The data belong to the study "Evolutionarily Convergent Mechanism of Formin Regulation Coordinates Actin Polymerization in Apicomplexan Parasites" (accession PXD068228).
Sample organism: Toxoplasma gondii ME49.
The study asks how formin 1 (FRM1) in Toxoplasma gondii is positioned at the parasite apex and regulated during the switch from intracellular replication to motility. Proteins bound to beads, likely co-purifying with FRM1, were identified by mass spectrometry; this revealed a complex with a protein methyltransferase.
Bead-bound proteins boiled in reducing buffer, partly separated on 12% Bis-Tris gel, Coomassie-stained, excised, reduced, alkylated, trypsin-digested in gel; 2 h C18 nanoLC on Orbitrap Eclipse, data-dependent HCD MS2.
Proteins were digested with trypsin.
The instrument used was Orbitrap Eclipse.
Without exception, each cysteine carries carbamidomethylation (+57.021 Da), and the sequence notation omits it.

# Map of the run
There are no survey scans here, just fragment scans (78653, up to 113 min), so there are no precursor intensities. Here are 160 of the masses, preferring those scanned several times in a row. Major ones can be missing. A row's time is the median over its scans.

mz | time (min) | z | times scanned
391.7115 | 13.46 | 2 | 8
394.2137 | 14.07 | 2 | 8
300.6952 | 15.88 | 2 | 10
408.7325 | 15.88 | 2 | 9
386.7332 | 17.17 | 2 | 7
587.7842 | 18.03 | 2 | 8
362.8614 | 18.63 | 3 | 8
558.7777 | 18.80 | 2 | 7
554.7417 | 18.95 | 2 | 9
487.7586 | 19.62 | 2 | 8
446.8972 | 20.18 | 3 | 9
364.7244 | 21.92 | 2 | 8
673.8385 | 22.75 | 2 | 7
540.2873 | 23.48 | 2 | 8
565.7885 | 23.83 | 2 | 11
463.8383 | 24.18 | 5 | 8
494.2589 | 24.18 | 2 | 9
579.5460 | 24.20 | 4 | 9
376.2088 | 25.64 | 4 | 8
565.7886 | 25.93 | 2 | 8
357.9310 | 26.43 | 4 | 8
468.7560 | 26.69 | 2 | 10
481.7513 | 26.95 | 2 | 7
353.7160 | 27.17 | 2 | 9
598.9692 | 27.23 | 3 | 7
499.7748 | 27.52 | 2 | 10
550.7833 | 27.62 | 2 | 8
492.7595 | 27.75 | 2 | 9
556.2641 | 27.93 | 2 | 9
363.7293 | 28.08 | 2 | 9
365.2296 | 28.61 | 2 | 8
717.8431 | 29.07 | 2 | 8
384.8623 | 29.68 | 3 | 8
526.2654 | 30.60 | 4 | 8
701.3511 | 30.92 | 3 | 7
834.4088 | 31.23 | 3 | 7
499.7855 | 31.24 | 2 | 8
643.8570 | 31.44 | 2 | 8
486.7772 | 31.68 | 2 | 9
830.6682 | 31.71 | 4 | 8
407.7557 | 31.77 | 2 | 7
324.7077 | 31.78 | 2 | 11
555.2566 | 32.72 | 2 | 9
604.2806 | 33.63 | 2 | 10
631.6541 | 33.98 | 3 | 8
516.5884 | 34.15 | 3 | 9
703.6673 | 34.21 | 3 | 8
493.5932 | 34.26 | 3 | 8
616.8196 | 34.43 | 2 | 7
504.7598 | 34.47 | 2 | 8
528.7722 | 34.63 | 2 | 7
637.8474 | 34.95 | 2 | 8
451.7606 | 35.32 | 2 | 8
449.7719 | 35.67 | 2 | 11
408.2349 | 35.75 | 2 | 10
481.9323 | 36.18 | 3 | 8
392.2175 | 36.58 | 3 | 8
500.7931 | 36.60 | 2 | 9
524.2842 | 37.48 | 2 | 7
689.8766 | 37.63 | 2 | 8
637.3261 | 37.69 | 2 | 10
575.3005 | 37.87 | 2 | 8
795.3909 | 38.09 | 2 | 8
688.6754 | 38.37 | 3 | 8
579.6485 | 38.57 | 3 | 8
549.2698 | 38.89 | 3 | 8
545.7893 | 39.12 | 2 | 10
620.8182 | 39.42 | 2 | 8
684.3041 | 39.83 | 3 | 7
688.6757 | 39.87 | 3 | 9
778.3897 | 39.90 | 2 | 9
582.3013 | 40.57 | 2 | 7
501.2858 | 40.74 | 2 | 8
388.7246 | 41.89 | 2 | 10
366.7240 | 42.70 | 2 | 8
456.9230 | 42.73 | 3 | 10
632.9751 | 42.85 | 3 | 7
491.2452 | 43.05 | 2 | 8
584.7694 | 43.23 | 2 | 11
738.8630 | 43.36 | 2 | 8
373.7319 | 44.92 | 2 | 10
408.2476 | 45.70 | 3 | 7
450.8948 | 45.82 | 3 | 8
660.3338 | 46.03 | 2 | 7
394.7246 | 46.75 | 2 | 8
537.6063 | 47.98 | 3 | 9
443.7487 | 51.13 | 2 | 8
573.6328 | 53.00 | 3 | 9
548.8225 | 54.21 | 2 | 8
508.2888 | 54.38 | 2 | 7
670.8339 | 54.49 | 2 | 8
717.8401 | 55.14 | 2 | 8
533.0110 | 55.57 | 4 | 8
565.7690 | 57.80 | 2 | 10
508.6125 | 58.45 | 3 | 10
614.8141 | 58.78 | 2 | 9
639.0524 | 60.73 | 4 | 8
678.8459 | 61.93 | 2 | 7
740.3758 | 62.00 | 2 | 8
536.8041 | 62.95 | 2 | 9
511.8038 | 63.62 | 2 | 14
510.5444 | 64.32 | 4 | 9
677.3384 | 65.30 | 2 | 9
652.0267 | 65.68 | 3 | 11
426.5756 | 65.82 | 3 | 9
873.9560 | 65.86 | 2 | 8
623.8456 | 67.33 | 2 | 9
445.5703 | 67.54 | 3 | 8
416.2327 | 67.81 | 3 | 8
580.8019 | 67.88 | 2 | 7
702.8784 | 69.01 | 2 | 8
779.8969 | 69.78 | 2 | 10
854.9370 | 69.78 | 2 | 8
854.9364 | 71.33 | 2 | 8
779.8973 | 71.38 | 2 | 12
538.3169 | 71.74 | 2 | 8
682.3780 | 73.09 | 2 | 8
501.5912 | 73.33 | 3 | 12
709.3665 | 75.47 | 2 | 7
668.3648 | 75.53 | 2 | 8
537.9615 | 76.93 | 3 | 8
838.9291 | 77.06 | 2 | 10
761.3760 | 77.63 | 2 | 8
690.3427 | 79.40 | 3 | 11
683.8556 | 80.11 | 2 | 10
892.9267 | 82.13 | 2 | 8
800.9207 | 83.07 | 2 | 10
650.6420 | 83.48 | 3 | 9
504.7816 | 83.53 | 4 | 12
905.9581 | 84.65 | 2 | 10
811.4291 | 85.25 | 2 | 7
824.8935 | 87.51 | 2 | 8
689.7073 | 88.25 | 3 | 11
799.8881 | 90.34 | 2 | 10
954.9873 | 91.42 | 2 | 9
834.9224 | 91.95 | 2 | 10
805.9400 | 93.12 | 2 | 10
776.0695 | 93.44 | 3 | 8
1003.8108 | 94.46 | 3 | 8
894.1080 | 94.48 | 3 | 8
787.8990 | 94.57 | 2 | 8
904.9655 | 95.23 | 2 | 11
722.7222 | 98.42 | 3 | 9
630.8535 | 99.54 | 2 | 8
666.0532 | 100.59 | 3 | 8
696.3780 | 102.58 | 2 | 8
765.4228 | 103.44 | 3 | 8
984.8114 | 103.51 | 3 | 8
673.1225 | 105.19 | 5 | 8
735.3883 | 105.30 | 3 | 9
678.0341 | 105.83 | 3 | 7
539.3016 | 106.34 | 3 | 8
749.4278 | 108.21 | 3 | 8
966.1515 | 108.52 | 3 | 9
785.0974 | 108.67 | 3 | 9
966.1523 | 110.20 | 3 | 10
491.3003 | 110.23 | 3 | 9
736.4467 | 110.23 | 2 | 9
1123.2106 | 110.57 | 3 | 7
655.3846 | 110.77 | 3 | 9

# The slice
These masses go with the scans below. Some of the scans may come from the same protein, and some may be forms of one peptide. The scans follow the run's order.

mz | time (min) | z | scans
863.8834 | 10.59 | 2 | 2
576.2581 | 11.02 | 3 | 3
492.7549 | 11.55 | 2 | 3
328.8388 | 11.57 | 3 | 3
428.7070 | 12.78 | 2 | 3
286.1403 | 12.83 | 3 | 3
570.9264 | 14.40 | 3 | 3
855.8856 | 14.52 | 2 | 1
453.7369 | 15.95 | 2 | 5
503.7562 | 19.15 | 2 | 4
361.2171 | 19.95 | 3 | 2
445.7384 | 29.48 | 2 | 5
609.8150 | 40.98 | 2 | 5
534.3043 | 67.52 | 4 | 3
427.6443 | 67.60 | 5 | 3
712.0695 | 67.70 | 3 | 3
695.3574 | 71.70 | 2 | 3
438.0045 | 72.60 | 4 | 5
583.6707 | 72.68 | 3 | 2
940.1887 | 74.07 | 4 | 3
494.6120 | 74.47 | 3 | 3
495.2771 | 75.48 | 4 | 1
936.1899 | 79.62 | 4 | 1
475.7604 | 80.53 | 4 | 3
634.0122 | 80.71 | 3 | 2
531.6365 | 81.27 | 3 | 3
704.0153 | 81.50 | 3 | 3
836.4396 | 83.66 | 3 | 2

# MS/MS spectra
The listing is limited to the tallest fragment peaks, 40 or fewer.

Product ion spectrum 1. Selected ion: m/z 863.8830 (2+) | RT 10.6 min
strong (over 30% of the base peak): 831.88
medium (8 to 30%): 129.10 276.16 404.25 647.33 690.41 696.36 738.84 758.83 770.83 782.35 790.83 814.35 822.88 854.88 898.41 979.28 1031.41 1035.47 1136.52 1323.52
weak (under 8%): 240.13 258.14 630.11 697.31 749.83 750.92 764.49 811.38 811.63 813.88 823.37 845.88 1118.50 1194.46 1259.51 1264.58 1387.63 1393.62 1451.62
Best match: VSM[Oxidation]EQTHSDYEKEK
Confidence in the match: very strong
Ion assignments:
276.16 → y(2) +EK
404.25 → y(3) +K
696.36 → y(5) +YE
811.38 → y(6) +D
898.41 → y(7) +S
1035.47 → y(8) +H
1136.52 → y(9) +T
1264.58 → y(10) +Q
1393.62 → y(11) +E
697.31 → y(11)++
770.83 → y(12)++ +M[Oxidation]
814.35 → y(13)++ +S
1031.41 → b(9)
1194.46 → b(10) +Y
1323.52 → b(11) +E
1451.62 → b(12) +K
790.83 → b(13)++ +E
129.10 → y(1)-H2O
258.14 → y(2)-H2O
1118.50 → y(9)-H2O
782.35 → y(13)-CH4SO++
1259.51 → b(11)-CH4SO
831.88 → prec-CH4SO++
854.88 → prec-H2O++

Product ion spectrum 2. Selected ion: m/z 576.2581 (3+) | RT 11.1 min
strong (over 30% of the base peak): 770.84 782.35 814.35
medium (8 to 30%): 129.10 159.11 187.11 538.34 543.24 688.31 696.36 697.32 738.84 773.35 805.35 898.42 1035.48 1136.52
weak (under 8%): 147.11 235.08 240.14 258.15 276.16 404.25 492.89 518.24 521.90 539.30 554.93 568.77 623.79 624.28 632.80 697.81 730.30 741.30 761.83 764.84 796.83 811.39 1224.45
Same neutral mass as scan 1, in a different charge state. Recurring here: scan 1's y(5), y(6), y(7), y(8), y(9), y(11)++, y(12)++ and y(13)++.
Best match: VSM[Oxidation]EQTHSDYEKEK
Confidence in the match: very strong
Ion assignments:
147.11 → y(1) +K
276.16 → y(2) +E
404.25 → y(3) +K
696.36 → y(5) +YE
811.39 → y(6) +D
898.42 → y(7) +S
1035.48 → y(8) +H
518.24 → y(8)++
1136.52 → y(9) +T
568.77 → y(9)++
632.80 → y(10)++ +Q
697.32 → y(11)++ +E
770.84 → y(12)++ +M[Oxidation]
814.35 → y(13)++ +S
543.24 → y(13)+++
187.11 → b(2) +VS
129.10 → y(1)-H2O
258.15 → y(2)-H2O
623.79 → y(10)-H2O++
624.28 → y(10)-NH3++
688.31 → y(11)-H2O++
738.84 → y(12)-CH4SO++
761.83 → y(12)-H2O++
782.35 → y(13)-CH4SO++
805.35 → y(13)-H2O++
159.11 → a(2)
554.93 → prec-CH4SO+++
235.08 → int(SM[Oxidation])

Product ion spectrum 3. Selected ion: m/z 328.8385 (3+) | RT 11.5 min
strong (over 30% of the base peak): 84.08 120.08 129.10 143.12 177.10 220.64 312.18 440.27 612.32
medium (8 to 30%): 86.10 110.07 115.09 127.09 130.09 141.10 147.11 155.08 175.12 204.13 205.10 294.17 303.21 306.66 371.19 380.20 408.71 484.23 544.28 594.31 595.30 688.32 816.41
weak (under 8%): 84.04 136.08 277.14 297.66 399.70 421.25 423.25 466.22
Best match: APGFGDHRK
Confidence in the match: very strong
Ion assignments:
147.11 → y(1) +K
303.21 → y(2) +R
440.27 → y(3) +H
220.64 → y(3)++
612.32 → y(5) +GD
306.66 → y(5)++
380.20 → y(6)++ +F
816.41 → y(7) +G
408.71 → y(7)++
129.10 → y(1)-H2O
130.09 → y(1)-NH3
423.25 → y(3)-NH3
594.31 → y(5)-H2O
595.30 → y(5)-NH3
297.66 → y(5)-H2O++
371.19 → y(6)-H2O++
399.70 → y(7)-H2O++
141.10 → a(2)
127.09 → int(PG-CO)
155.08 → int(PG)
177.10 → int(GF-CO)
205.10 → int(GF)
294.17 → int(HR)
466.22 → int(GDHR)
84.08 → imm(K-NH3)
110.07 → imm(H)
120.08 → imm(F)

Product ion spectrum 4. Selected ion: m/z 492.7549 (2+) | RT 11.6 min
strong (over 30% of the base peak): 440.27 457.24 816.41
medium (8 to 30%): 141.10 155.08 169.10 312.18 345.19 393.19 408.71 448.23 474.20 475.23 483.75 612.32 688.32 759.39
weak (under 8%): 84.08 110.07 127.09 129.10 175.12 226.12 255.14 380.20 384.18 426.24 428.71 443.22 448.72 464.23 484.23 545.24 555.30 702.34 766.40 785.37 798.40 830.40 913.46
Same neutral mass as scan 3, in a different charge state and at about the same time. Shared peaks include scan 3's y(3), y(5), y(6)++, y(7) and y(7)++.
Best match: APGFGDHRK
Confidence in the match: very strong
Ion assignments:
440.27 → y(3) +HRK
555.30 → y(4) +D
612.32 → y(5) +G
759.39 → y(6) +F
380.20 → y(6)++
816.41 → y(7) +G
408.71 → y(7)++
913.46 → y(8) +P
457.24 → y(8)++
169.10 → b(2) +AP
226.12 → b(3) +G
545.24 → b(6) +FGD
129.10 → y(1)-H2O
798.40 → y(7)-H2O
448.23 → y(8)-H2O++
448.72 → y(8)-NH3++
141.10 → a(2)
483.75 → prec-H2O++
127.09 → int(PG-CO)
155.08 → int(PG)
474.20 → int(PGFGD)
84.08 → imm(K-NH3)
110.07 → imm(H)

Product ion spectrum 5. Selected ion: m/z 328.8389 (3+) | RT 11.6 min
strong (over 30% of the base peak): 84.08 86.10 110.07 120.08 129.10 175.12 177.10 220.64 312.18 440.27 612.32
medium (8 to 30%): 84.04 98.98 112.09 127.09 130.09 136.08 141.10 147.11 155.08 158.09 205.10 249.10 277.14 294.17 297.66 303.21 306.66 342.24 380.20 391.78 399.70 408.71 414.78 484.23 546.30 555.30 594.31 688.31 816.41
Same neutral mass as scan 4, in a different charge state and at about the same time. Recurring here: scan 4's y(3), y(4), y(5), y(6)++, y(7) and y(7)++.
Best match: APGFGDHRK
Confidence in the match: very strong
Ion assignments:
147.11 → y(1) +K
303.21 → y(2) +R
440.27 → y(3) +H
220.64 → y(3)++
555.30 → y(4) +D
612.32 → y(5) +G
306.66 → y(5)++
380.20 → y(6)++ +F
816.41 → y(7) +G
408.71 → y(7)++
129.10 → y(1)-H2O
130.09 → y(1)-NH3
594.31 → y(5)-H2O
297.66 → y(5)-H2O++
399.70 → y(7)-H2O++
141.10 → a(2)
127.09 → int(PG-CO)
155.08 → int(PG)
177.10 → int(GF-CO)
205.10 → int(GF)
294.17 → int(HR)
84.08 → imm(K-NH3)
110.07 → imm(H)
112.09 → imm(R-NH3)
120.08 → imm(F)

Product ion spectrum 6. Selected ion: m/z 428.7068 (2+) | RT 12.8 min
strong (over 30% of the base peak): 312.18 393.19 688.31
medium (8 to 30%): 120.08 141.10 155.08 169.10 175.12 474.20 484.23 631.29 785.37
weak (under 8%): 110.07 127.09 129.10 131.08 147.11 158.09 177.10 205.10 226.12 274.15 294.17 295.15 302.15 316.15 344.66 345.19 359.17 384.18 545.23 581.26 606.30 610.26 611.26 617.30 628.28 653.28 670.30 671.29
Compared with scan 3, the neutral mass is about 128.09 Da lighter. Shifted by that mass, divided by the ion's charge: that scan's y(2) to 175.12 (y(1) here), y(3) to 312.18 (y(2) here), y(5) to 484.23 (y(4) here), y(6)++ to 316.15 (y(5)++ here), y(7) to 688.31 (y(6) here).
Best match: APGFGDHR
Confidence in the match: very strong
Ion assignments:
175.12 → y(1) +R
312.18 → y(2) +H
484.23 → y(4) +GD
631.29 → y(5) +F
316.15 → y(5)++
688.31 → y(6) +G
344.66 → y(6)++
785.37 → y(7) +P
393.19 → y(7)++
169.10 → b(2) +AP
226.12 → b(3) +G
545.23 → b(6) +FGD
158.09 → y(1)-NH3
294.17 → y(2)-H2O
295.15 → y(2)-NH3
670.30 → y(6)-H2O
671.29 → y(6)-NH3
384.18 → y(7)-H2O++
141.10 → a(2)
127.09 → int(PG-CO)
155.08 → int(PG)
177.10 → int(GF-CO)
205.10 → int(GF)
302.15 → int(PGF)
359.17 → int(PGFG)
474.20 → int(PGFGD)
611.26 → int(PGFGDH)
110.07 → imm(H)
120.08 → imm(F)

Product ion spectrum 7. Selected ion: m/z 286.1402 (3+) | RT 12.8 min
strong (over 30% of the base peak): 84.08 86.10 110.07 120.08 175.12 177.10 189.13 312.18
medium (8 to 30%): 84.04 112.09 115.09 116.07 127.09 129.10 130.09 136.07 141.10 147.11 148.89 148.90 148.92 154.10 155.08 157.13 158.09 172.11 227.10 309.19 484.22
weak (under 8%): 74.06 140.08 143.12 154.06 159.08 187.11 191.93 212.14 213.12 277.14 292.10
Same neutral mass as scan 6, in a different charge state and at about the same time. The peaks in common include scan 6's y(1), y(2) and y(4).
Best match: APGFGDHR
Confidence in the match: strong
Ion assignments:
175.12 → y(1) +R
312.18 → y(2) +H
484.22 → y(4) +GD
158.09 → y(1)-NH3
141.10 → a(2)
110.07 → imm(H)
112.09 → imm(R-NH3)
120.08 → imm(F)

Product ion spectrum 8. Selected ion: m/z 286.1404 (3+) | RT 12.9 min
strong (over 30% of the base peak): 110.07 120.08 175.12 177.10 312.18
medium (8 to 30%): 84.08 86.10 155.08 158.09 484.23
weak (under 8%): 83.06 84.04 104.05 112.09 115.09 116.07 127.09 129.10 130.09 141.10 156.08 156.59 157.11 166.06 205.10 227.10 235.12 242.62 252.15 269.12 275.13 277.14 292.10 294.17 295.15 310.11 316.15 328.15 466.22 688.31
The same neutral mass as scan 6, in a different charge state and at about the same time. Shared peaks include that scan's y(1), y(2), y(4), y(5)++ and y(6).
Best match: APGFGDHR
Confidence in the match: very strong
Ion assignments:
175.12 → y(1) +R
312.18 → y(2) +H
156.59 → y(2)++
484.23 → y(4) +GD
242.62 → y(4)++
316.15 → y(5)++ +F
688.31 → y(6) +G
157.11 → y(1)-H2O
158.09 → y(1)-NH3
294.17 → y(2)-H2O
295.15 → y(2)-NH3
466.22 → y(4)-H2O
141.10 → a(2)
127.09 → int(PG-CO)
155.08 → int(PG)
177.10 → int(GF-CO)
205.10 → int(GF)
310.11 → int(GDH)
110.07 → imm(H)
112.09 → imm(R-NH3)
120.08 → imm(F)

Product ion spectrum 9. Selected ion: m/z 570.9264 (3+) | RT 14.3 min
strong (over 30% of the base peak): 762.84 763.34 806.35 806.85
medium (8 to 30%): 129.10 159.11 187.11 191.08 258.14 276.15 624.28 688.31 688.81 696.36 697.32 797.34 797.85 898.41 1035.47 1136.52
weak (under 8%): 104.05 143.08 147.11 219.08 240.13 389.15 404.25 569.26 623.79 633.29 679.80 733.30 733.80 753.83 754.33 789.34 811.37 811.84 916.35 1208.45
Against scan 1, this peptide measures about 15.99 Da lighter. Recurring here: that scan's y(2), y(3), y(5), y(7), y(8), y(9) and y(11)++. Shifted by that mass, divided by the ion's charge: scan 1's y(12)++ to 762.84, y(13)++ to 806.35.
Best match: VSMEQTHSDYEKEK
Confidence in the match: very strong
Ion assignments:
147.11 → y(1) +K
276.15 → y(2) +E
404.25 → y(3) +K
696.36 → y(5) +YE
898.41 → y(7) +SD
1035.47 → y(8) +H
1136.52 → y(9) +T
697.32 → y(11)++ +EQ
762.84 → y(12)++ +M
806.35 → y(13)++ +S
187.11 → b(2) +VS
129.10 → y(1)-H2O
258.14 → y(2)-H2O
623.79 → y(10)-H2O++
624.28 → y(10)-NH3++
688.31 → y(11)-H2O++
753.83 → y(12)-H2O++
797.34 → y(13)-H2O++
159.11 → a(2)
191.08 → int(SM-CO)
219.08 → int(SM)
389.15 → int(MEQ)
104.05 → imm(M)
688.81 → y(11)-H2O++ isotope
754.33 → y(12)-H2O++ isotope
763.34 → y(12)++ isotope
806.85 → y(13)++ isotope

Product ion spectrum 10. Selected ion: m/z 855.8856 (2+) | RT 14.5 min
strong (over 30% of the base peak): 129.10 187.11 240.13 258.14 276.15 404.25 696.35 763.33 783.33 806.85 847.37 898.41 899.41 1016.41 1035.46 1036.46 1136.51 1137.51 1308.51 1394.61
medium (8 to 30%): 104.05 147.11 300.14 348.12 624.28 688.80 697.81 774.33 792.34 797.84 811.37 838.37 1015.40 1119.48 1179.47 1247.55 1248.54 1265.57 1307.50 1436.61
Same neutral mass as scan 9, in a different charge state and at about the same time. Shared peaks include that scan's b(2), y(1), y(2), y(3), y(5), y(7), y(8) and y(9).
Best match: VSMEQTHSDYEKEK
Confidence in the match: very strong
Ion assignments:
147.11 → y(1) +K
276.15 → y(2) +E
404.25 → y(3) +K
696.35 → y(5) +YE
811.37 → y(6) +D
898.41 → y(7) +S
1035.46 → y(8) +H
1136.51 → y(9) +T
187.11 → b(2) +VS
1015.40 → b(9)
1307.50 → b(11) +YE
129.10 → y(1)-H2O
258.14 → y(2)-H2O
1119.48 → y(9)-NH3
1247.55 → y(10)-NH3
624.28 → y(10)-NH3++
688.80 → y(11)-NH3++
797.84 → y(13)-NH3++
300.14 → b(3)-H2O
774.33 → b(13)-NH3++
847.37 → prec-NH3++
348.12 → int(SME)
104.05 → imm(M)
899.41 → y(7) isotope

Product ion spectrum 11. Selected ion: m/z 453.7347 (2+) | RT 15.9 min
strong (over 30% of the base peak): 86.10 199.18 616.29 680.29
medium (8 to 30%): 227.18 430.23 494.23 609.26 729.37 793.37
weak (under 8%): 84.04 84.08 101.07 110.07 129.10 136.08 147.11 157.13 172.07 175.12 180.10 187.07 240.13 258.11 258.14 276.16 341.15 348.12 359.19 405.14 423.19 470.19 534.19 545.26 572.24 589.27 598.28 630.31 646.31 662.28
Best match: LIADAM[Oxidation]EK
Confidence in the match: very strong
Ion assignments:
147.11 → y(1) +K
276.16 → y(2) +E
423.19 → y(3) +M[Oxidation]
494.23 → y(4) +A
609.26 → y(5) +D
680.29 → y(6) +A
793.37 → y(7) +I
227.18 → b(2) +LI
129.10 → y(1)-H2O
258.14 → y(2)-H2O
359.19 → y(3)-CH4SO
430.23 → y(4)-CH4SO
545.26 → y(5)-CH4SO
616.29 → y(6)-CH4SO
662.28 → y(6)-H2O
199.18 → a(2)
187.07 → int(AD)
258.11 → int(ADA)
348.12 → int(AM[Oxidation]E)
405.14 → int(ADAM[Oxidation])
84.04 → imm(E-H2O)
84.08 → imm(K-NH3)
86.10 → imm(L/I)

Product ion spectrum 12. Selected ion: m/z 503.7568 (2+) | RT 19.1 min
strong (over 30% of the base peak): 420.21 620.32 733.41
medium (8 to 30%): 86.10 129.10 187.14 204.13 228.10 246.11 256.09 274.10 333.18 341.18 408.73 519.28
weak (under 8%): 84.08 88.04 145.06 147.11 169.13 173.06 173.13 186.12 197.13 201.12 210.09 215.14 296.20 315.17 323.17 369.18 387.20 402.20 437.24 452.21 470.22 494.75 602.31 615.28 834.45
Best match: DGTITVSEGK
Confidence in the match: very strong
Ion assignments:
147.11 → y(1) +K
204.13 → y(2) +G
333.18 → y(3) +E
420.21 → y(4) +S
519.28 → y(5) +V
620.32 → y(6) +T
733.41 → y(7) +I
834.45 → y(8) +T
173.06 → b(2) +DG
274.10 → b(3) +T
129.10 → y(1)-H2O
186.12 → y(2)-H2O
315.17 → y(3)-H2O
402.20 → y(4)-H2O
602.31 → y(6)-H2O
408.73 → y(8)-H2O++
437.24 → y(9)-H2O++
256.09 → b(3)-H2O
369.18 → b(4)-H2O
470.22 → b(5)-H2O
88.04 → a(1)
145.06 → a(2)
246.11 → a(3)
494.75 → prec-H2O++
173.13 → int(TV-CO)
187.14 → int(TI-CO)
197.13 → int(TI-H2O)
201.12 → int(TV)
215.14 → int(TI)
84.08 → imm(K-NH3)
86.10 → imm(L/I)

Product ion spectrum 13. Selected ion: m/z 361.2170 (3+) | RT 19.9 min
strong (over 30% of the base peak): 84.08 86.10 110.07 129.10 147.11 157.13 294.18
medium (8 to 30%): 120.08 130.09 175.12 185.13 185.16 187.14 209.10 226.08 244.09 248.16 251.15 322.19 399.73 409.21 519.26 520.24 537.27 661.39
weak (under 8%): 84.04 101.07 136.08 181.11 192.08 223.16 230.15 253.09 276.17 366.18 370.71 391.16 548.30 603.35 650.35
Best match: VLAHLNSVTK
Confidence in the match: very strong
Ion assignments:
147.11 → y(1) +K
248.16 → y(2) +T
548.30 → y(5) +NSV
661.39 → y(6) +L
399.73 → y(7)++ +H
129.10 → y(1)-H2O
130.09 → y(1)-NH3
230.15 → y(2)-H2O
185.16 → a(2)
157.13 → int(LA-CO)
181.11 → int(AH-CO)
185.13 → int(LA)
209.10 → int(AH)
223.16 → int(HL-CO)
251.15 → int(HL)
322.19 → int(LAH)
84.08 → imm(K-NH3)
86.10 → imm(L/I)
110.07 → imm(H)

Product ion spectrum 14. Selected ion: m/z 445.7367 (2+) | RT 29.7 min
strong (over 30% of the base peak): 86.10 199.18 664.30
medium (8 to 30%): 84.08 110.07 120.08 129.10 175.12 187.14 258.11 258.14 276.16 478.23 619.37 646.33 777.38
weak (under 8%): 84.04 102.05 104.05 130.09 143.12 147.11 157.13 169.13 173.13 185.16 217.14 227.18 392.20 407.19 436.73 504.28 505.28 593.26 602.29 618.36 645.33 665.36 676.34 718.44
Relative to scan 11, the neutral mass is about 16.00 Da lighter. Shared peaks include that scan's b(2), y(1) and y(2). Moved by the same mass: scan 11's y(3) to 407.19, y(4) to 478.23, y(5) to 593.26, y(6) to 664.30, y(7) to 777.38.
Best match: LIADAMEK
Confidence in the match: very strong
Ion assignments:
147.11 → y(1) +K
276.16 → y(2) +E
407.19 → y(3) +M
478.23 → y(4) +A
593.26 → y(5) +D
664.30 → y(6) +A
777.38 → y(7) +I
227.18 → b(2) +LI
129.10 → y(1)-H2O
130.09 → y(1)-NH3
258.14 → y(2)-H2O
199.18 → a(2)
436.73 → prec-H2O++
258.11 → int(ADA)
84.04 → imm(E-H2O)
84.08 → imm(K-NH3)
86.10 → imm(L/I)
102.05 → imm(E)
104.05 → imm(M)

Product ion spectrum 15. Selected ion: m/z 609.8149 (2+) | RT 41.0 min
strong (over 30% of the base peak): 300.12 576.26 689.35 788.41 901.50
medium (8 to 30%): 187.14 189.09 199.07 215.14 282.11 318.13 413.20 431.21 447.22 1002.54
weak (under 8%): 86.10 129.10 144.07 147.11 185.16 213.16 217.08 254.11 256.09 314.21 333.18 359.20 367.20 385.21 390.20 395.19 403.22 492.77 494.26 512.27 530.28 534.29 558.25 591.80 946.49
Best match: DTTLVIEGGGEK
Confidence in the match: very strong
Ion assignments:
147.11 → y(1) +K
333.18 → y(3) +GE
390.20 → y(4) +G
447.22 → y(5) +G
576.26 → y(6) +E
689.35 → y(7) +I
788.41 → y(8) +V
901.50 → y(9) +L
1002.54 → y(10) +T
217.08 → b(2) +DT
318.13 → b(3) +T
431.21 → b(4) +L
530.28 → b(5) +V
129.10 → y(1)-H2O
558.25 → y(6)-H2O
492.77 → y(10)-H2O++
199.07 → b(2)-H2O
300.12 → b(3)-H2O
413.20 → b(4)-H2O
512.27 → b(5)-H2O
189.09 → a(2)
403.22 → a(4)
185.16 → int(LV-CO)
187.14 → int(TL-CO)
213.16 → int(LV)
215.14 → int(TL)
314.21 → int(TLV)
86.10 → imm(L/I)

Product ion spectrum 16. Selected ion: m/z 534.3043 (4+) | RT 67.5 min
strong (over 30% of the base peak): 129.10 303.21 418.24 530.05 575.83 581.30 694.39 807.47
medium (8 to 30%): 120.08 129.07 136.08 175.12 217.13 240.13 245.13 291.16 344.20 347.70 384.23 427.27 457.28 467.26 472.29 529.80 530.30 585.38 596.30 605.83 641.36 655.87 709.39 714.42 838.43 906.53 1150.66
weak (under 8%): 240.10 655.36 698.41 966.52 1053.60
Best match: EQKVELEKPFVLLYDKR
Confidence in the match: very strong
Ion assignments:
175.12 → y(1) +R
303.21 → y(2) +K
418.24 → y(3) +D
581.30 → y(4) +Y
291.16 → y(4)++
694.39 → y(5) +L
347.70 → y(5)++
807.47 → y(6) +L
906.53 → y(7) +V
1150.66 → y(9) +PF
575.83 → y(9)++
384.23 → y(9)+++
240.10 → b(2)-H2O
467.26 → b(4)-H2O
596.30 → b(5)-H2O
709.39 → b(6)-H2O
838.43 → b(7)-H2O
966.52 → b(8)-H2O
605.83 → b(10)-H2O++
655.36 → b(11)-H2O++
529.80 → prec-H2O++++
530.05 → prec-NH3++++
217.13 → int(PF-CO)
245.13 → int(PF)
344.20 → int(PFV)
457.28 → int(PFVL)
472.29 → int(KPFV)
120.08 → imm(F)
136.08 → imm(Y)
530.30 → prec-NH3++++ isotope

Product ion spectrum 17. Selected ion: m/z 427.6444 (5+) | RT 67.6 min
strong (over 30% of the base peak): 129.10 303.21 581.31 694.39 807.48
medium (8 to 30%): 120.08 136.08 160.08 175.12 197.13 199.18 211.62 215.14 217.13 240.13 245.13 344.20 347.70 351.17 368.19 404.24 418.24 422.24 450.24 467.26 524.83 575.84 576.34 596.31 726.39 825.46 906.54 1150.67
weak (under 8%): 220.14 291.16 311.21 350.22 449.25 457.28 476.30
The same neutral mass as scan 16, at another charge and at about the same time. Shared peaks include scan 16's y(4), y(4)++, y(5), y(5)++, y(6), y(7), y(9) and y(9)++.
Best match: EQKVELEKPFVLLYDKR
Confidence in the match: very strong
Ion assignments:
175.12 → y(1) +R
303.21 → y(2) +K
418.24 → y(3) +D
581.31 → y(4) +Y
291.16 → y(4)++
694.39 → y(5) +L
347.70 → y(5)++
807.48 → y(6) +L
404.24 → y(6)++
906.54 → y(7) +V
1150.67 → y(9) +PF
575.84 → y(9)++
825.46 → y(13)++
368.19 → b(3)-H2O
467.26 → b(4)-H2O
596.31 → b(5)-H2O
217.13 → int(PF-CO)
245.13 → int(PF)
344.20 → int(PFV)
457.28 → int(PFVL)
120.08 → imm(F)
136.08 → imm(Y)
576.34 → y(9)++ isotope

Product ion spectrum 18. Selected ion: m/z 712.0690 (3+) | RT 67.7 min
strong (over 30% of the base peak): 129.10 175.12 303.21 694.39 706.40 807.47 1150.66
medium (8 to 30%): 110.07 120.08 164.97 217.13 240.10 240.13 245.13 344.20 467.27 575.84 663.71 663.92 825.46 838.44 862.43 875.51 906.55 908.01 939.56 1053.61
The same neutral mass as scan 17, at another charge and at about the same time. Recurring here: scan 17's y(1), y(2), y(5), y(6), y(7), y(9), y(9)++ and y(13)++.
Best match: EQKVELEKPFVLLYDKR
Confidence in the match: very strong
Ion assignments:
175.12 → y(1) +R
303.21 → y(2) +K
694.39 → y(5) +LYD
807.47 → y(6) +L
906.55 → y(7) +V
1053.61 → y(8) +F
1150.66 → y(9) +P
575.84 → y(9)++
825.46 → y(13)++
240.10 → b(2)-H2O
467.27 → b(4)-H2O
838.44 → b(7)-H2O
706.40 → prec-NH3+++
217.13 → int(PF-CO)
245.13 → int(PF)
344.20 → int(PFV)
120.08 → imm(F)

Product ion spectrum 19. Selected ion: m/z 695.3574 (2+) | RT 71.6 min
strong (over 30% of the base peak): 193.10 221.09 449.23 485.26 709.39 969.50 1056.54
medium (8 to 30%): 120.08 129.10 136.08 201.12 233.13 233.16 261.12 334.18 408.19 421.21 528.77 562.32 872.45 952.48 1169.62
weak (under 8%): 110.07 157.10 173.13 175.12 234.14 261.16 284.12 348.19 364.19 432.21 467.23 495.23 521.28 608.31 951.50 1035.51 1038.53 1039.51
Best match: GYISPYFITNSK
Confidence in the match: very strong
Ion assignments:
234.14 → y(2) +SK
449.23 → y(4) +TN
562.32 → y(5) +I
709.39 → y(6) +F
872.45 → y(7) +Y
969.50 → y(8) +P
485.26 → y(8)++
1056.54 → y(9) +S
528.77 → y(9)++
1169.62 → y(10) +I
221.09 → b(2) +GY
334.18 → b(3) +I
421.21 → b(4) +S
129.10 → y(1)-H2O
432.21 → y(4)-NH3
951.50 → y(8)-H2O
952.48 → y(8)-NH3
1038.53 → y(9)-H2O
1039.51 → y(9)-NH3
193.10 → a(2)
173.13 → int(IS-CO)
201.12 → int(IS)
233.13 → int(PY-CO)
261.12 → int(PY)
408.19 → int(PYF)
495.23 → int(SPYF)
521.28 → int(PYFI)
120.08 → imm(F)
136.08 → imm(Y)

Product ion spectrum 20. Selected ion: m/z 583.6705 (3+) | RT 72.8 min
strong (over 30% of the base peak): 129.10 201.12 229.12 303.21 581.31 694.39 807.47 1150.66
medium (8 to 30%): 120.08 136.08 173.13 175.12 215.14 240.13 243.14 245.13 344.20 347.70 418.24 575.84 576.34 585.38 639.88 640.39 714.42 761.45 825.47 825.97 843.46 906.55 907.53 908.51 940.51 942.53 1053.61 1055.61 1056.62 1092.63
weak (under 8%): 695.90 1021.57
Compared with scan 18, the neutral mass is about 385.20 Da lighter. The peaks in common include scan 18's y(2), y(5), y(6), y(7), y(8), y(9), y(9)++ and y(13)++.
Best match: VELEKPFVLLYDKR
Confidence in the match: very strong
Ion assignments:
175.12 → y(1) +R
303.21 → y(2) +K
418.24 → y(3) +D
581.31 → y(4) +Y
694.39 → y(5) +L
347.70 → y(5)++
807.47 → y(6) +L
906.55 → y(7) +V
1053.61 → y(8) +F
1150.66 → y(9) +P
575.84 → y(9)++
639.88 → y(10)++ +K
825.47 → y(13)++ +ELE
229.12 → b(2) +VE
843.46 → b(7)
942.53 → b(8) +V
1055.61 → b(9) +L
576.34 → b(10)-NH3++
201.12 → a(2)
215.14 → int(EL-CO)
243.14 → int(EL)
245.13 → int(PF)
344.20 → int(PFV)
120.08 → imm(F)
136.08 → imm(Y)
825.97 → y(13)++ isotope
1056.62 → b(9) isotope

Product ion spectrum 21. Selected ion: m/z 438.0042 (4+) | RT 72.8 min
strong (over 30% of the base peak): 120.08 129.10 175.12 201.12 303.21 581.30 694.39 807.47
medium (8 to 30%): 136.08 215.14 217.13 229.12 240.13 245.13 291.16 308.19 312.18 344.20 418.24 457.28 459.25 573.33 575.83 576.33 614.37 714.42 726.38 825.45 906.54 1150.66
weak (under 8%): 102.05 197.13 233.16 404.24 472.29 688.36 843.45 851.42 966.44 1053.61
The same neutral mass as scan 20, in a different charge state and at about the same time. Shared peaks include that scan's y(3), y(4), y(5), y(6), y(7), y(8), y(9) and y(9)++.
Best match: VELEKPFVLLYDKR
Confidence in the match: very strong
Ion assignments:
175.12 → y(1) +R
303.21 → y(2) +K
418.24 → y(3) +D
581.30 → y(4) +Y
291.16 → y(4)++
694.39 → y(5) +L
807.47 → y(6) +L
404.24 → y(6)++
906.54 → y(7) +V
1053.61 → y(8) +F
1150.66 → y(9) +P
575.83 → y(9)++
229.12 → b(2) +VE
843.45 → b(7)
825.45 → b(7)-H2O
576.33 → b(10)-NH3++
201.12 → a(2)
217.13 → int(PF-CO)
245.13 → int(PF)
344.20 → int(PFV)
457.28 → int(PFVL)
472.29 → int(KPFV)
102.05 → imm(E)
120.08 → imm(F)
136.08 → imm(Y)

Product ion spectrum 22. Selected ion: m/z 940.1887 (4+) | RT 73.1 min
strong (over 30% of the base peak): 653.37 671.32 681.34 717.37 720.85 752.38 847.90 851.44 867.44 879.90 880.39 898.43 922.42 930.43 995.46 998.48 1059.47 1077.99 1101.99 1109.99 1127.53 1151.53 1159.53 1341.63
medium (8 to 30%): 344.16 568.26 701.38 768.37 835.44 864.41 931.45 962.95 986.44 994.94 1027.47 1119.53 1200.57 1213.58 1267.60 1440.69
Best match: AMLHDIAVM[Oxidation]TGGQVVTEETGGSLEDAHQM[Dioxidation]PQMLGR
Confidence in the match: weak
Ion assignments:
701.38 → y(6)
864.41 → y(7) +M[Dioxidation]
1200.57 → y(10) +AHQ
879.90 → y(16)++
930.43 → y(17)++ +T
994.94 → y(18)++ +E
1059.47 → y(19)++ +E
1109.99 → y(20)++ +T
1159.53 → y(21)++ +V
568.26 → b(5)
681.34 → b(6) +I
752.38 → b(7) +A
851.44 → b(8) +V
998.48 → b(9) +M[Oxidation]
1213.58 → b(12) +TGG
1341.63 → b(13) +Q
671.32 → b(13)++
720.85 → b(14)++ +V
986.44 → y(18)-NH3++
344.16 → int(TGGQ)

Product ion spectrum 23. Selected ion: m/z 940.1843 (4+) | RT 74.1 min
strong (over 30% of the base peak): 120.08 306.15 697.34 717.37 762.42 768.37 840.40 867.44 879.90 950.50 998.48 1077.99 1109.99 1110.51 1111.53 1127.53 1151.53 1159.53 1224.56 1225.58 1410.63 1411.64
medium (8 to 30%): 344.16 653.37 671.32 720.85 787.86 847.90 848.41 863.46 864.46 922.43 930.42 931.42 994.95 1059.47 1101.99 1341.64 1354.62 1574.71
Best match: AM[Oxidation]LHDIAVMTGGQVVTEETGGSLEDAHQM[Dioxidation]PQMLGR
Confidence in the match: very weak
Close rivals: AM[Oxidation]LHDIAVMTGGQVVTEETGGSLEDAHQMPQM[Dioxidation]LGR - very weak
Ion assignments for the first candidate:
879.90 → y(16)++
930.42 → y(17)++ +T
994.95 → y(18)++ +E
1059.47 → y(19)++ +E
1109.99 → y(20)++ +T
1159.53 → y(21)++ +V
922.43 → y(34)++++
697.34 → b(6)
768.37 → b(7) +A
867.44 → b(8) +V
998.48 → b(9) +M
1341.64 → b(13)
671.32 → b(13)++
720.85 → b(14)++ +V
344.16 → int(TGGQ)

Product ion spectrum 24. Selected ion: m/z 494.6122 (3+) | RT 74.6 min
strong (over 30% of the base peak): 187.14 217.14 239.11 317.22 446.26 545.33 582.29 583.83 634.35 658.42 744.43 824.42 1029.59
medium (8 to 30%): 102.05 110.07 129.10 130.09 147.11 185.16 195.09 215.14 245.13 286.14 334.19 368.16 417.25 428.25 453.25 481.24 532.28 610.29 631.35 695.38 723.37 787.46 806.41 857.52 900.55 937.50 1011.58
Best match: TLTHELELVEGLK
Confidence in the match: very strong
Ion assignments:
147.11 → y(1) +K
317.22 → y(3) +GL
446.26 → y(4) +E
545.33 → y(5) +V
658.42 → y(6) +L
787.46 → y(7) +E
900.55 → y(8) +L
1029.59 → y(9) +E
583.83 → y(10)++ +H
634.35 → y(11)++ +T
215.14 → b(2) +TL
453.25 → b(4) +TH
582.29 → b(5) +E
695.38 → b(6) +L
824.42 → b(7) +E
937.50 → b(8) +L
129.10 → y(1)-H2O
130.09 → y(1)-NH3
428.25 → y(4)-H2O
1011.58 → y(9)-H2O
806.41 → b(7)-H2O
187.14 → a(2)
239.11 → int(TH)
286.14 → int(VEG)
368.16 → int(THE)
481.24 → int(LTHE)
102.05 → imm(E)
110.07 → imm(H)

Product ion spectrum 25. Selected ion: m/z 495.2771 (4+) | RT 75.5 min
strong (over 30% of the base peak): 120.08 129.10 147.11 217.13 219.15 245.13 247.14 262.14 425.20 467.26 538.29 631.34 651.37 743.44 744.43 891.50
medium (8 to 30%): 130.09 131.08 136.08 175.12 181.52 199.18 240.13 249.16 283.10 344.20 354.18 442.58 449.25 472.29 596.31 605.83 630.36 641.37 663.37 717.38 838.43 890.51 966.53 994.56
Relative to scan 18, the neutral mass is about 156.11 Da lighter. Shifted by that mass: scan 18's y(2) to 147.11 (y(1) here), y(5) to 538.29 (y(4) here), y(6) to 651.37 (y(5) here), y(9) to 994.56 (y(8) here).
Best match: EQKVELEKPFVLLYDK
Confidence in the match: strong
Ion assignments:
147.11 → y(1) +K
262.14 → y(2) +D
425.20 → y(3) +Y
538.29 → y(4) +L
651.37 → y(5) +L
449.25 → y(7)++ +FV
994.56 → y(8) +P
129.10 → y(1)-H2O
130.09 → y(1)-NH3
467.26 → b(4)-H2O
596.31 → b(5)-H2O
838.43 → b(7)-H2O
966.53 → b(8)-H2O
605.83 → b(10)-H2O++
217.13 → int(PF-CO)
219.15 → int(FV-CO)
245.13 → int(PF)
247.14 → int(FV)
344.20 → int(PFV)
472.29 → int(KPFV)
120.08 → imm(F)
136.08 → imm(Y)

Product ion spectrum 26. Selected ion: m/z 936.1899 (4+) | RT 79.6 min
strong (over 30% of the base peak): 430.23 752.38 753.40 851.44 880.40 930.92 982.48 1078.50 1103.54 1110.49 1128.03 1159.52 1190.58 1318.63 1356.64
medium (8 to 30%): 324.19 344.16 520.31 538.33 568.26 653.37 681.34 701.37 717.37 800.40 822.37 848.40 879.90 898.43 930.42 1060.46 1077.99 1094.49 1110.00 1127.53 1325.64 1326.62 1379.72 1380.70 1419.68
Best match: AMLHDIAVMTGGQVVTEETGGSLEDAHQM[Oxidation]PQM[Oxidation]LGR
Confidence in the match: strong
Ion assignments:
717.37 → y(6)
879.90 → y(16)++
930.42 → y(17)++ +T
1110.00 → y(20)++ +TEE
1159.52 → y(21)++ +V
568.26 → b(5)
681.34 → b(6) +I
752.38 → b(7) +A
851.44 → b(8) +V
982.48 → b(9) +M
1325.64 → b(13)
898.43 → y(17)-CH4SO++
1077.99 → y(20)-CH4SO++
1127.53 → y(21)-CH4SO++
344.16 → int(TGGQ)
880.40 → y(16)++ isotope
930.92 → y(17)++ isotope
1078.50 → y(20)-CH4SO++ isotope
1128.03 → y(21)-CH4SO++ isotope

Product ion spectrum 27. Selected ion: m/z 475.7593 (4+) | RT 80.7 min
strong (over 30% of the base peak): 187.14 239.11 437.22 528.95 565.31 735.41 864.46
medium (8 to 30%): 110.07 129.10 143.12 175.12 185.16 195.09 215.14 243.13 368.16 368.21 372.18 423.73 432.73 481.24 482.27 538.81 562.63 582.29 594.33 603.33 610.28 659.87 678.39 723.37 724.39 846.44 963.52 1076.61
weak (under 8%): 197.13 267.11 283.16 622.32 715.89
Relative to scan 24, the neutral mass is about 418.19 Da heavier. Recurring here: scan 24's b(2) and b(5). Shifted by that mass: scan 24's y(1) to 565.31 (y(4) here), y(3) to 735.41 (y(6) here), y(4) to 864.46 (y(7) here), y(5) to 963.52 (y(8) here), y(6) to 1076.61 (y(9) here).
Best match: TLTHELELVEGLKFDR
Confidence in the match: very strong
Ion assignments:
175.12 → y(1) +R
437.22 → y(3) +FD
565.31 → y(4) +K
283.16 → y(4)++
678.39 → y(5) +L
735.41 → y(6) +G
368.21 → y(6)++
864.46 → y(7) +E
432.73 → y(7)++
963.52 → y(8) +V
482.27 → y(8)++
1076.61 → y(9) +L
538.81 → y(9)++
603.33 → y(10)++ +E
659.87 → y(11)++ +L
724.39 → y(12)++ +E
528.95 → y(13)+++ +H
562.63 → y(14)+++ +T
215.14 → b(2) +TL
582.29 → b(5) +THE
846.44 → y(7)-H2O
423.73 → y(7)-H2O++
594.33 → y(10)-H2O++
715.89 → y(12)-NH3++
197.13 → b(2)-H2O
187.14 → a(2)
239.11 → int(TH)
243.13 → int(EL)
267.11 → int(HE)
368.16 → int(THE)
372.18 → int(ELE)
481.24 → int(LTHE)
110.07 → imm(H)

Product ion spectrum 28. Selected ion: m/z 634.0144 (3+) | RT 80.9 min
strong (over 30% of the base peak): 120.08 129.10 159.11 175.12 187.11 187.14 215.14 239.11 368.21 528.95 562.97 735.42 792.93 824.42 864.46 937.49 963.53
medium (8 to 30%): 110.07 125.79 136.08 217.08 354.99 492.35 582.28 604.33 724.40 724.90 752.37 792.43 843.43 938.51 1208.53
Same neutral mass as scan 27, at another charge and at about the same time. The peaks in common include that scan's b(5), y(1), y(6), y(6)++, y(7), y(8), y(12)++ and y(13)+++.
Best match: TLTHELELVEGLKFDR
Confidence in the match: strong
Ion assignments:
175.12 → y(1) +R
735.42 → y(6)
368.21 → y(6)++
864.46 → y(7) +E
963.53 → y(8) +V
724.40 → y(12)++
792.93 → y(13)++ +H
528.95 → y(13)+++
843.43 → y(14)++ +T
215.14 → b(2) +TL
582.28 → b(5) +THE
824.42 → b(7) +LE
937.49 → b(8) +L
187.14 → a(2)
239.11 → int(TH)
110.07 → imm(H)
120.08 → imm(F)
724.90 → y(12)++ isotope

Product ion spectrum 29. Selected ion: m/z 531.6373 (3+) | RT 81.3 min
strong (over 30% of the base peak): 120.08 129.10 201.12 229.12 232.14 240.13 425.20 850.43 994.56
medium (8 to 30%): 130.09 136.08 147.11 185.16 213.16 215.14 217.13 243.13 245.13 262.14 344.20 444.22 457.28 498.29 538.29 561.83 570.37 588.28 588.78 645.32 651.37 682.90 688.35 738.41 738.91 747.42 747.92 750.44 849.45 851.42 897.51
Relative to scan 21, this peptide measures about 156.10 Da lighter. The peaks in common include that scan's b(2). Moved by the same mass: that scan's y(2) to 147.11 (y(1) here), y(3) to 262.14 (y(2) here), y(4) to 425.20 (y(3) here), y(5) to 538.29 (y(4) here), y(6) to 651.37 (y(5) here).
Best match: VELEKPFVLLYDK
Confidence in the match: very strong
Ion assignments:
147.11 → y(1) +K
262.14 → y(2) +D
425.20 → y(3) +Y
538.29 → y(4) +L
651.37 → y(5) +L
750.44 → y(6) +V
897.51 → y(7) +F
994.56 → y(8) +P
561.83 → y(9)++ +K
682.90 → y(11)++ +LE
747.42 → y(12)++ +E
229.12 → b(2) +VE
129.10 → y(1)-H2O
130.09 → y(1)-NH3
738.41 → y(12)-H2O++
201.12 → a(2)
185.16 → int(VL-CO)
213.16 → int(VL)
215.14 → int(EL-CO)
217.13 → int(PF-CO)
243.13 → int(EL)
245.13 → int(PF)
344.20 → int(PFV)
457.28 → int(PFVL)
570.37 → int(PFVLL)
120.08 → imm(F)
136.08 → imm(Y)
738.91 → y(12)-H2O++ isotope
747.92 → y(12)++ isotope

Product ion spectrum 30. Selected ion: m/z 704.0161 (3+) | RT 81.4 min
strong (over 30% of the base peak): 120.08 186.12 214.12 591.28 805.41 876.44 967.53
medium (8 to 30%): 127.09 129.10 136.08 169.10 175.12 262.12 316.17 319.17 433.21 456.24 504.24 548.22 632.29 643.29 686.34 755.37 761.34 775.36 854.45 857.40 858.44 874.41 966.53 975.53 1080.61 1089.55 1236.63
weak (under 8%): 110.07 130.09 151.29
Best match: NVTTSEEIFNVATISANGDK
Confidence in the match: very strong
Ion assignments:
319.17 → y(3) +GDK
433.21 → y(4) +N
504.24 → y(5) +A
591.28 → y(6) +S
805.41 → y(8) +TI
876.44 → y(9) +A
975.53 → y(10) +V
1089.55 → y(11) +N
1236.63 → y(12) +F
214.12 → b(2) +NV
632.29 → b(6)
761.34 → b(7) +E
874.41 → b(8) +I
129.10 → y(1)-H2O
130.09 → y(1)-NH3
686.34 → y(7)-H2O
858.44 → y(9)-H2O
857.40 → b(8)-NH3
186.12 → a(2)
262.12 → int(FN)
120.08 → imm(F)

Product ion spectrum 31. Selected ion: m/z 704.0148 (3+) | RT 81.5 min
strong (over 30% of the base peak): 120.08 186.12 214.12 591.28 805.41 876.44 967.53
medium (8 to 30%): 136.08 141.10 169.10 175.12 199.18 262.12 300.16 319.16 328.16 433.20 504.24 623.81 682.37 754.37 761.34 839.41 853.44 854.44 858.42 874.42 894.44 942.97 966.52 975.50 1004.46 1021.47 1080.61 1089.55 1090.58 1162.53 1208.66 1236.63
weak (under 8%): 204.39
Same precursor as scan 30 and at about the same time. Recurring here: scan 30's y(3), y(4), y(5), y(6), y(8), y(9), y(11) and y(12).
Best match: NVTTSEEIFNVATISANGDK
Confidence in the match: very strong
Ion assignments:
319.16 → y(3) +GDK
433.20 → y(4) +N
504.24 → y(5) +A
591.28 → y(6) +S
805.41 → y(8) +TI
876.44 → y(9) +A
975.50 → y(10) +V
1089.55 → y(11) +N
1236.63 → y(12) +F
214.12 → b(2) +NV
761.34 → b(7)
874.42 → b(8) +I
839.41 → y(16)-NH3++
1004.46 → b(9)-NH3
186.12 → a(2)
262.12 → int(FN)
120.08 → imm(F)

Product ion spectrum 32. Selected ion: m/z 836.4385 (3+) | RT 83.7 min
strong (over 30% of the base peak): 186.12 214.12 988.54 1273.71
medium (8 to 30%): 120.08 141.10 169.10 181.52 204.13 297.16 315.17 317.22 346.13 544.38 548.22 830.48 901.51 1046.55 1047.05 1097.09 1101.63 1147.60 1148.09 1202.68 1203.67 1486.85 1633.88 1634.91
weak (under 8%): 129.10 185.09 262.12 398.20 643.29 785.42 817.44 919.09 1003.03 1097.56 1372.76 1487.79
Compared with scan 30, the neutral mass is about 397.27 Da heavier. Recurring here: that scan's b(2). Shifted by that mass: that scan's y(4) to 830.48 (y(8) here), y(5) to 901.51 (y(9) here), y(6) to 988.54 (y(10) here), y(8) to 1202.68 (y(12) here), y(9) to 1273.71 (y(13) here).
Best match: NVTTSEEIFNVATISANGDKVIGK
Confidence in the match: very strong
Ion assignments:
204.13 → y(2) +GK
317.22 → y(3) +I
544.38 → y(5) +KV
830.48 → y(8) +NGD
901.51 → y(9) +A
988.54 → y(10) +S
1101.63 → y(11) +I
1202.68 → y(12) +T
1273.71 → y(13) +A
1633.88 → y(16) +FNV
817.44 → y(16)++
1003.03 → y(19)++ +EEI
1046.55 → y(20)++ +S
1097.09 → y(21)++ +T
1147.60 → y(22)++ +T
214.12 → b(2) +NV
315.17 → b(3) +T
129.10 → y(1)-H2O
297.16 → b(3)-H2O
398.20 → b(4)-H2O
186.12 → a(2)
262.12 → int(FN)
346.13 → int(SEE)
120.08 → imm(F)
1047.05 → y(20)++ isotope
1148.09 → y(22)++ isotope

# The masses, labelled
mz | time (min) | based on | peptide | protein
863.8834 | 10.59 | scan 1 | VSM[Oxidation]EQTHSDYEKEK | HSP60
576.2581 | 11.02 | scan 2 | VSM[Oxidation]EQTHSDYEKEK | HSP60
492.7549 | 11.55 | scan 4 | APGFGDHRK | HSP60
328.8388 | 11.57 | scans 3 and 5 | APGFGDHRK | HSP60
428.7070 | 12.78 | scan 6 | APGFGDHR | HSP60
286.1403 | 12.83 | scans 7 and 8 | APGFGDHR | HSP60
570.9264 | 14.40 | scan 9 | VSMEQTHSDYEKEK | HSP60
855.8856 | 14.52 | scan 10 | VSMEQTHSDYEKEK | HSP60
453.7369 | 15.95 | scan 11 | LIADAM[Oxidation]EK | HSP60
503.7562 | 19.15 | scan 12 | DGTITVSEGK | HSP60
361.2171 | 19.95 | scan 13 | VLAHLNSVTK | HSP60
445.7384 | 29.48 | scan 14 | LIADAMEK | HSP60
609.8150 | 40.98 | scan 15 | DTTLVIEGGGEK | HSP60
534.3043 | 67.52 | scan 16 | EQKVELEKPFVLLYDKR | HSP60
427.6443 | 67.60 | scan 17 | EQKVELEKPFVLLYDKR | HSP60
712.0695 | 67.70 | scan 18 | EQKVELEKPFVLLYDKR | HSP60
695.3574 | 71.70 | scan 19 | GYISPYFITNSK | HSP60
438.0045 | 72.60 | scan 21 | VELEKPFVLLYDKR | HSP60
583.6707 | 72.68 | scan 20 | VELEKPFVLLYDKR | HSP60
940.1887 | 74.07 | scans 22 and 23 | AMLHDIAVM[Oxidation]TGGQVVTEETGGSLEDAHQM[Dioxidation]PQMLGR (only a guess) | HSP60, if the peptide is right
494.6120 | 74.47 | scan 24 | TLTHELELVEGLK | HSP60
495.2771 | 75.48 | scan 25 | EQKVELEKPFVLLYDK | HSP60
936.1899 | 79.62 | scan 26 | AMLHDIAVMTGGQVVTEETGGSLEDAHQM[Oxidation]PQM[Oxidation]LGR | HSP60
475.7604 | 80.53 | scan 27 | TLTHELELVEGLKFDR | HSP60
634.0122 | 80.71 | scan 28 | TLTHELELVEGLKFDR | HSP60
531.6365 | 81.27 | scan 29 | VELEKPFVLLYDK | HSP60
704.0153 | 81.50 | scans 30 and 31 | NVTTSEEIFNVATISANGDK | HSP60
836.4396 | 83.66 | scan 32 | NVTTSEEIFNVATISANGDKVIGK | HSP60

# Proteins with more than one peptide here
- Scans 1, 2, 3, 4, 5, 6, 7, 8, 9, 10, 11, 12, 13, 14, 15, 16, 17, 18, 19, 20, 21, 24, 25, 26, 27, 28, 29, 30, 31 and 32: 17 peptides of Heat shock protein HSP60 (HSP60, A0A125YNH2). These scans cover residues 149-190, 194-248, 300-343, 352-363 and 375-388 of its 575 residues. Scans 22 and 23 may belong here too.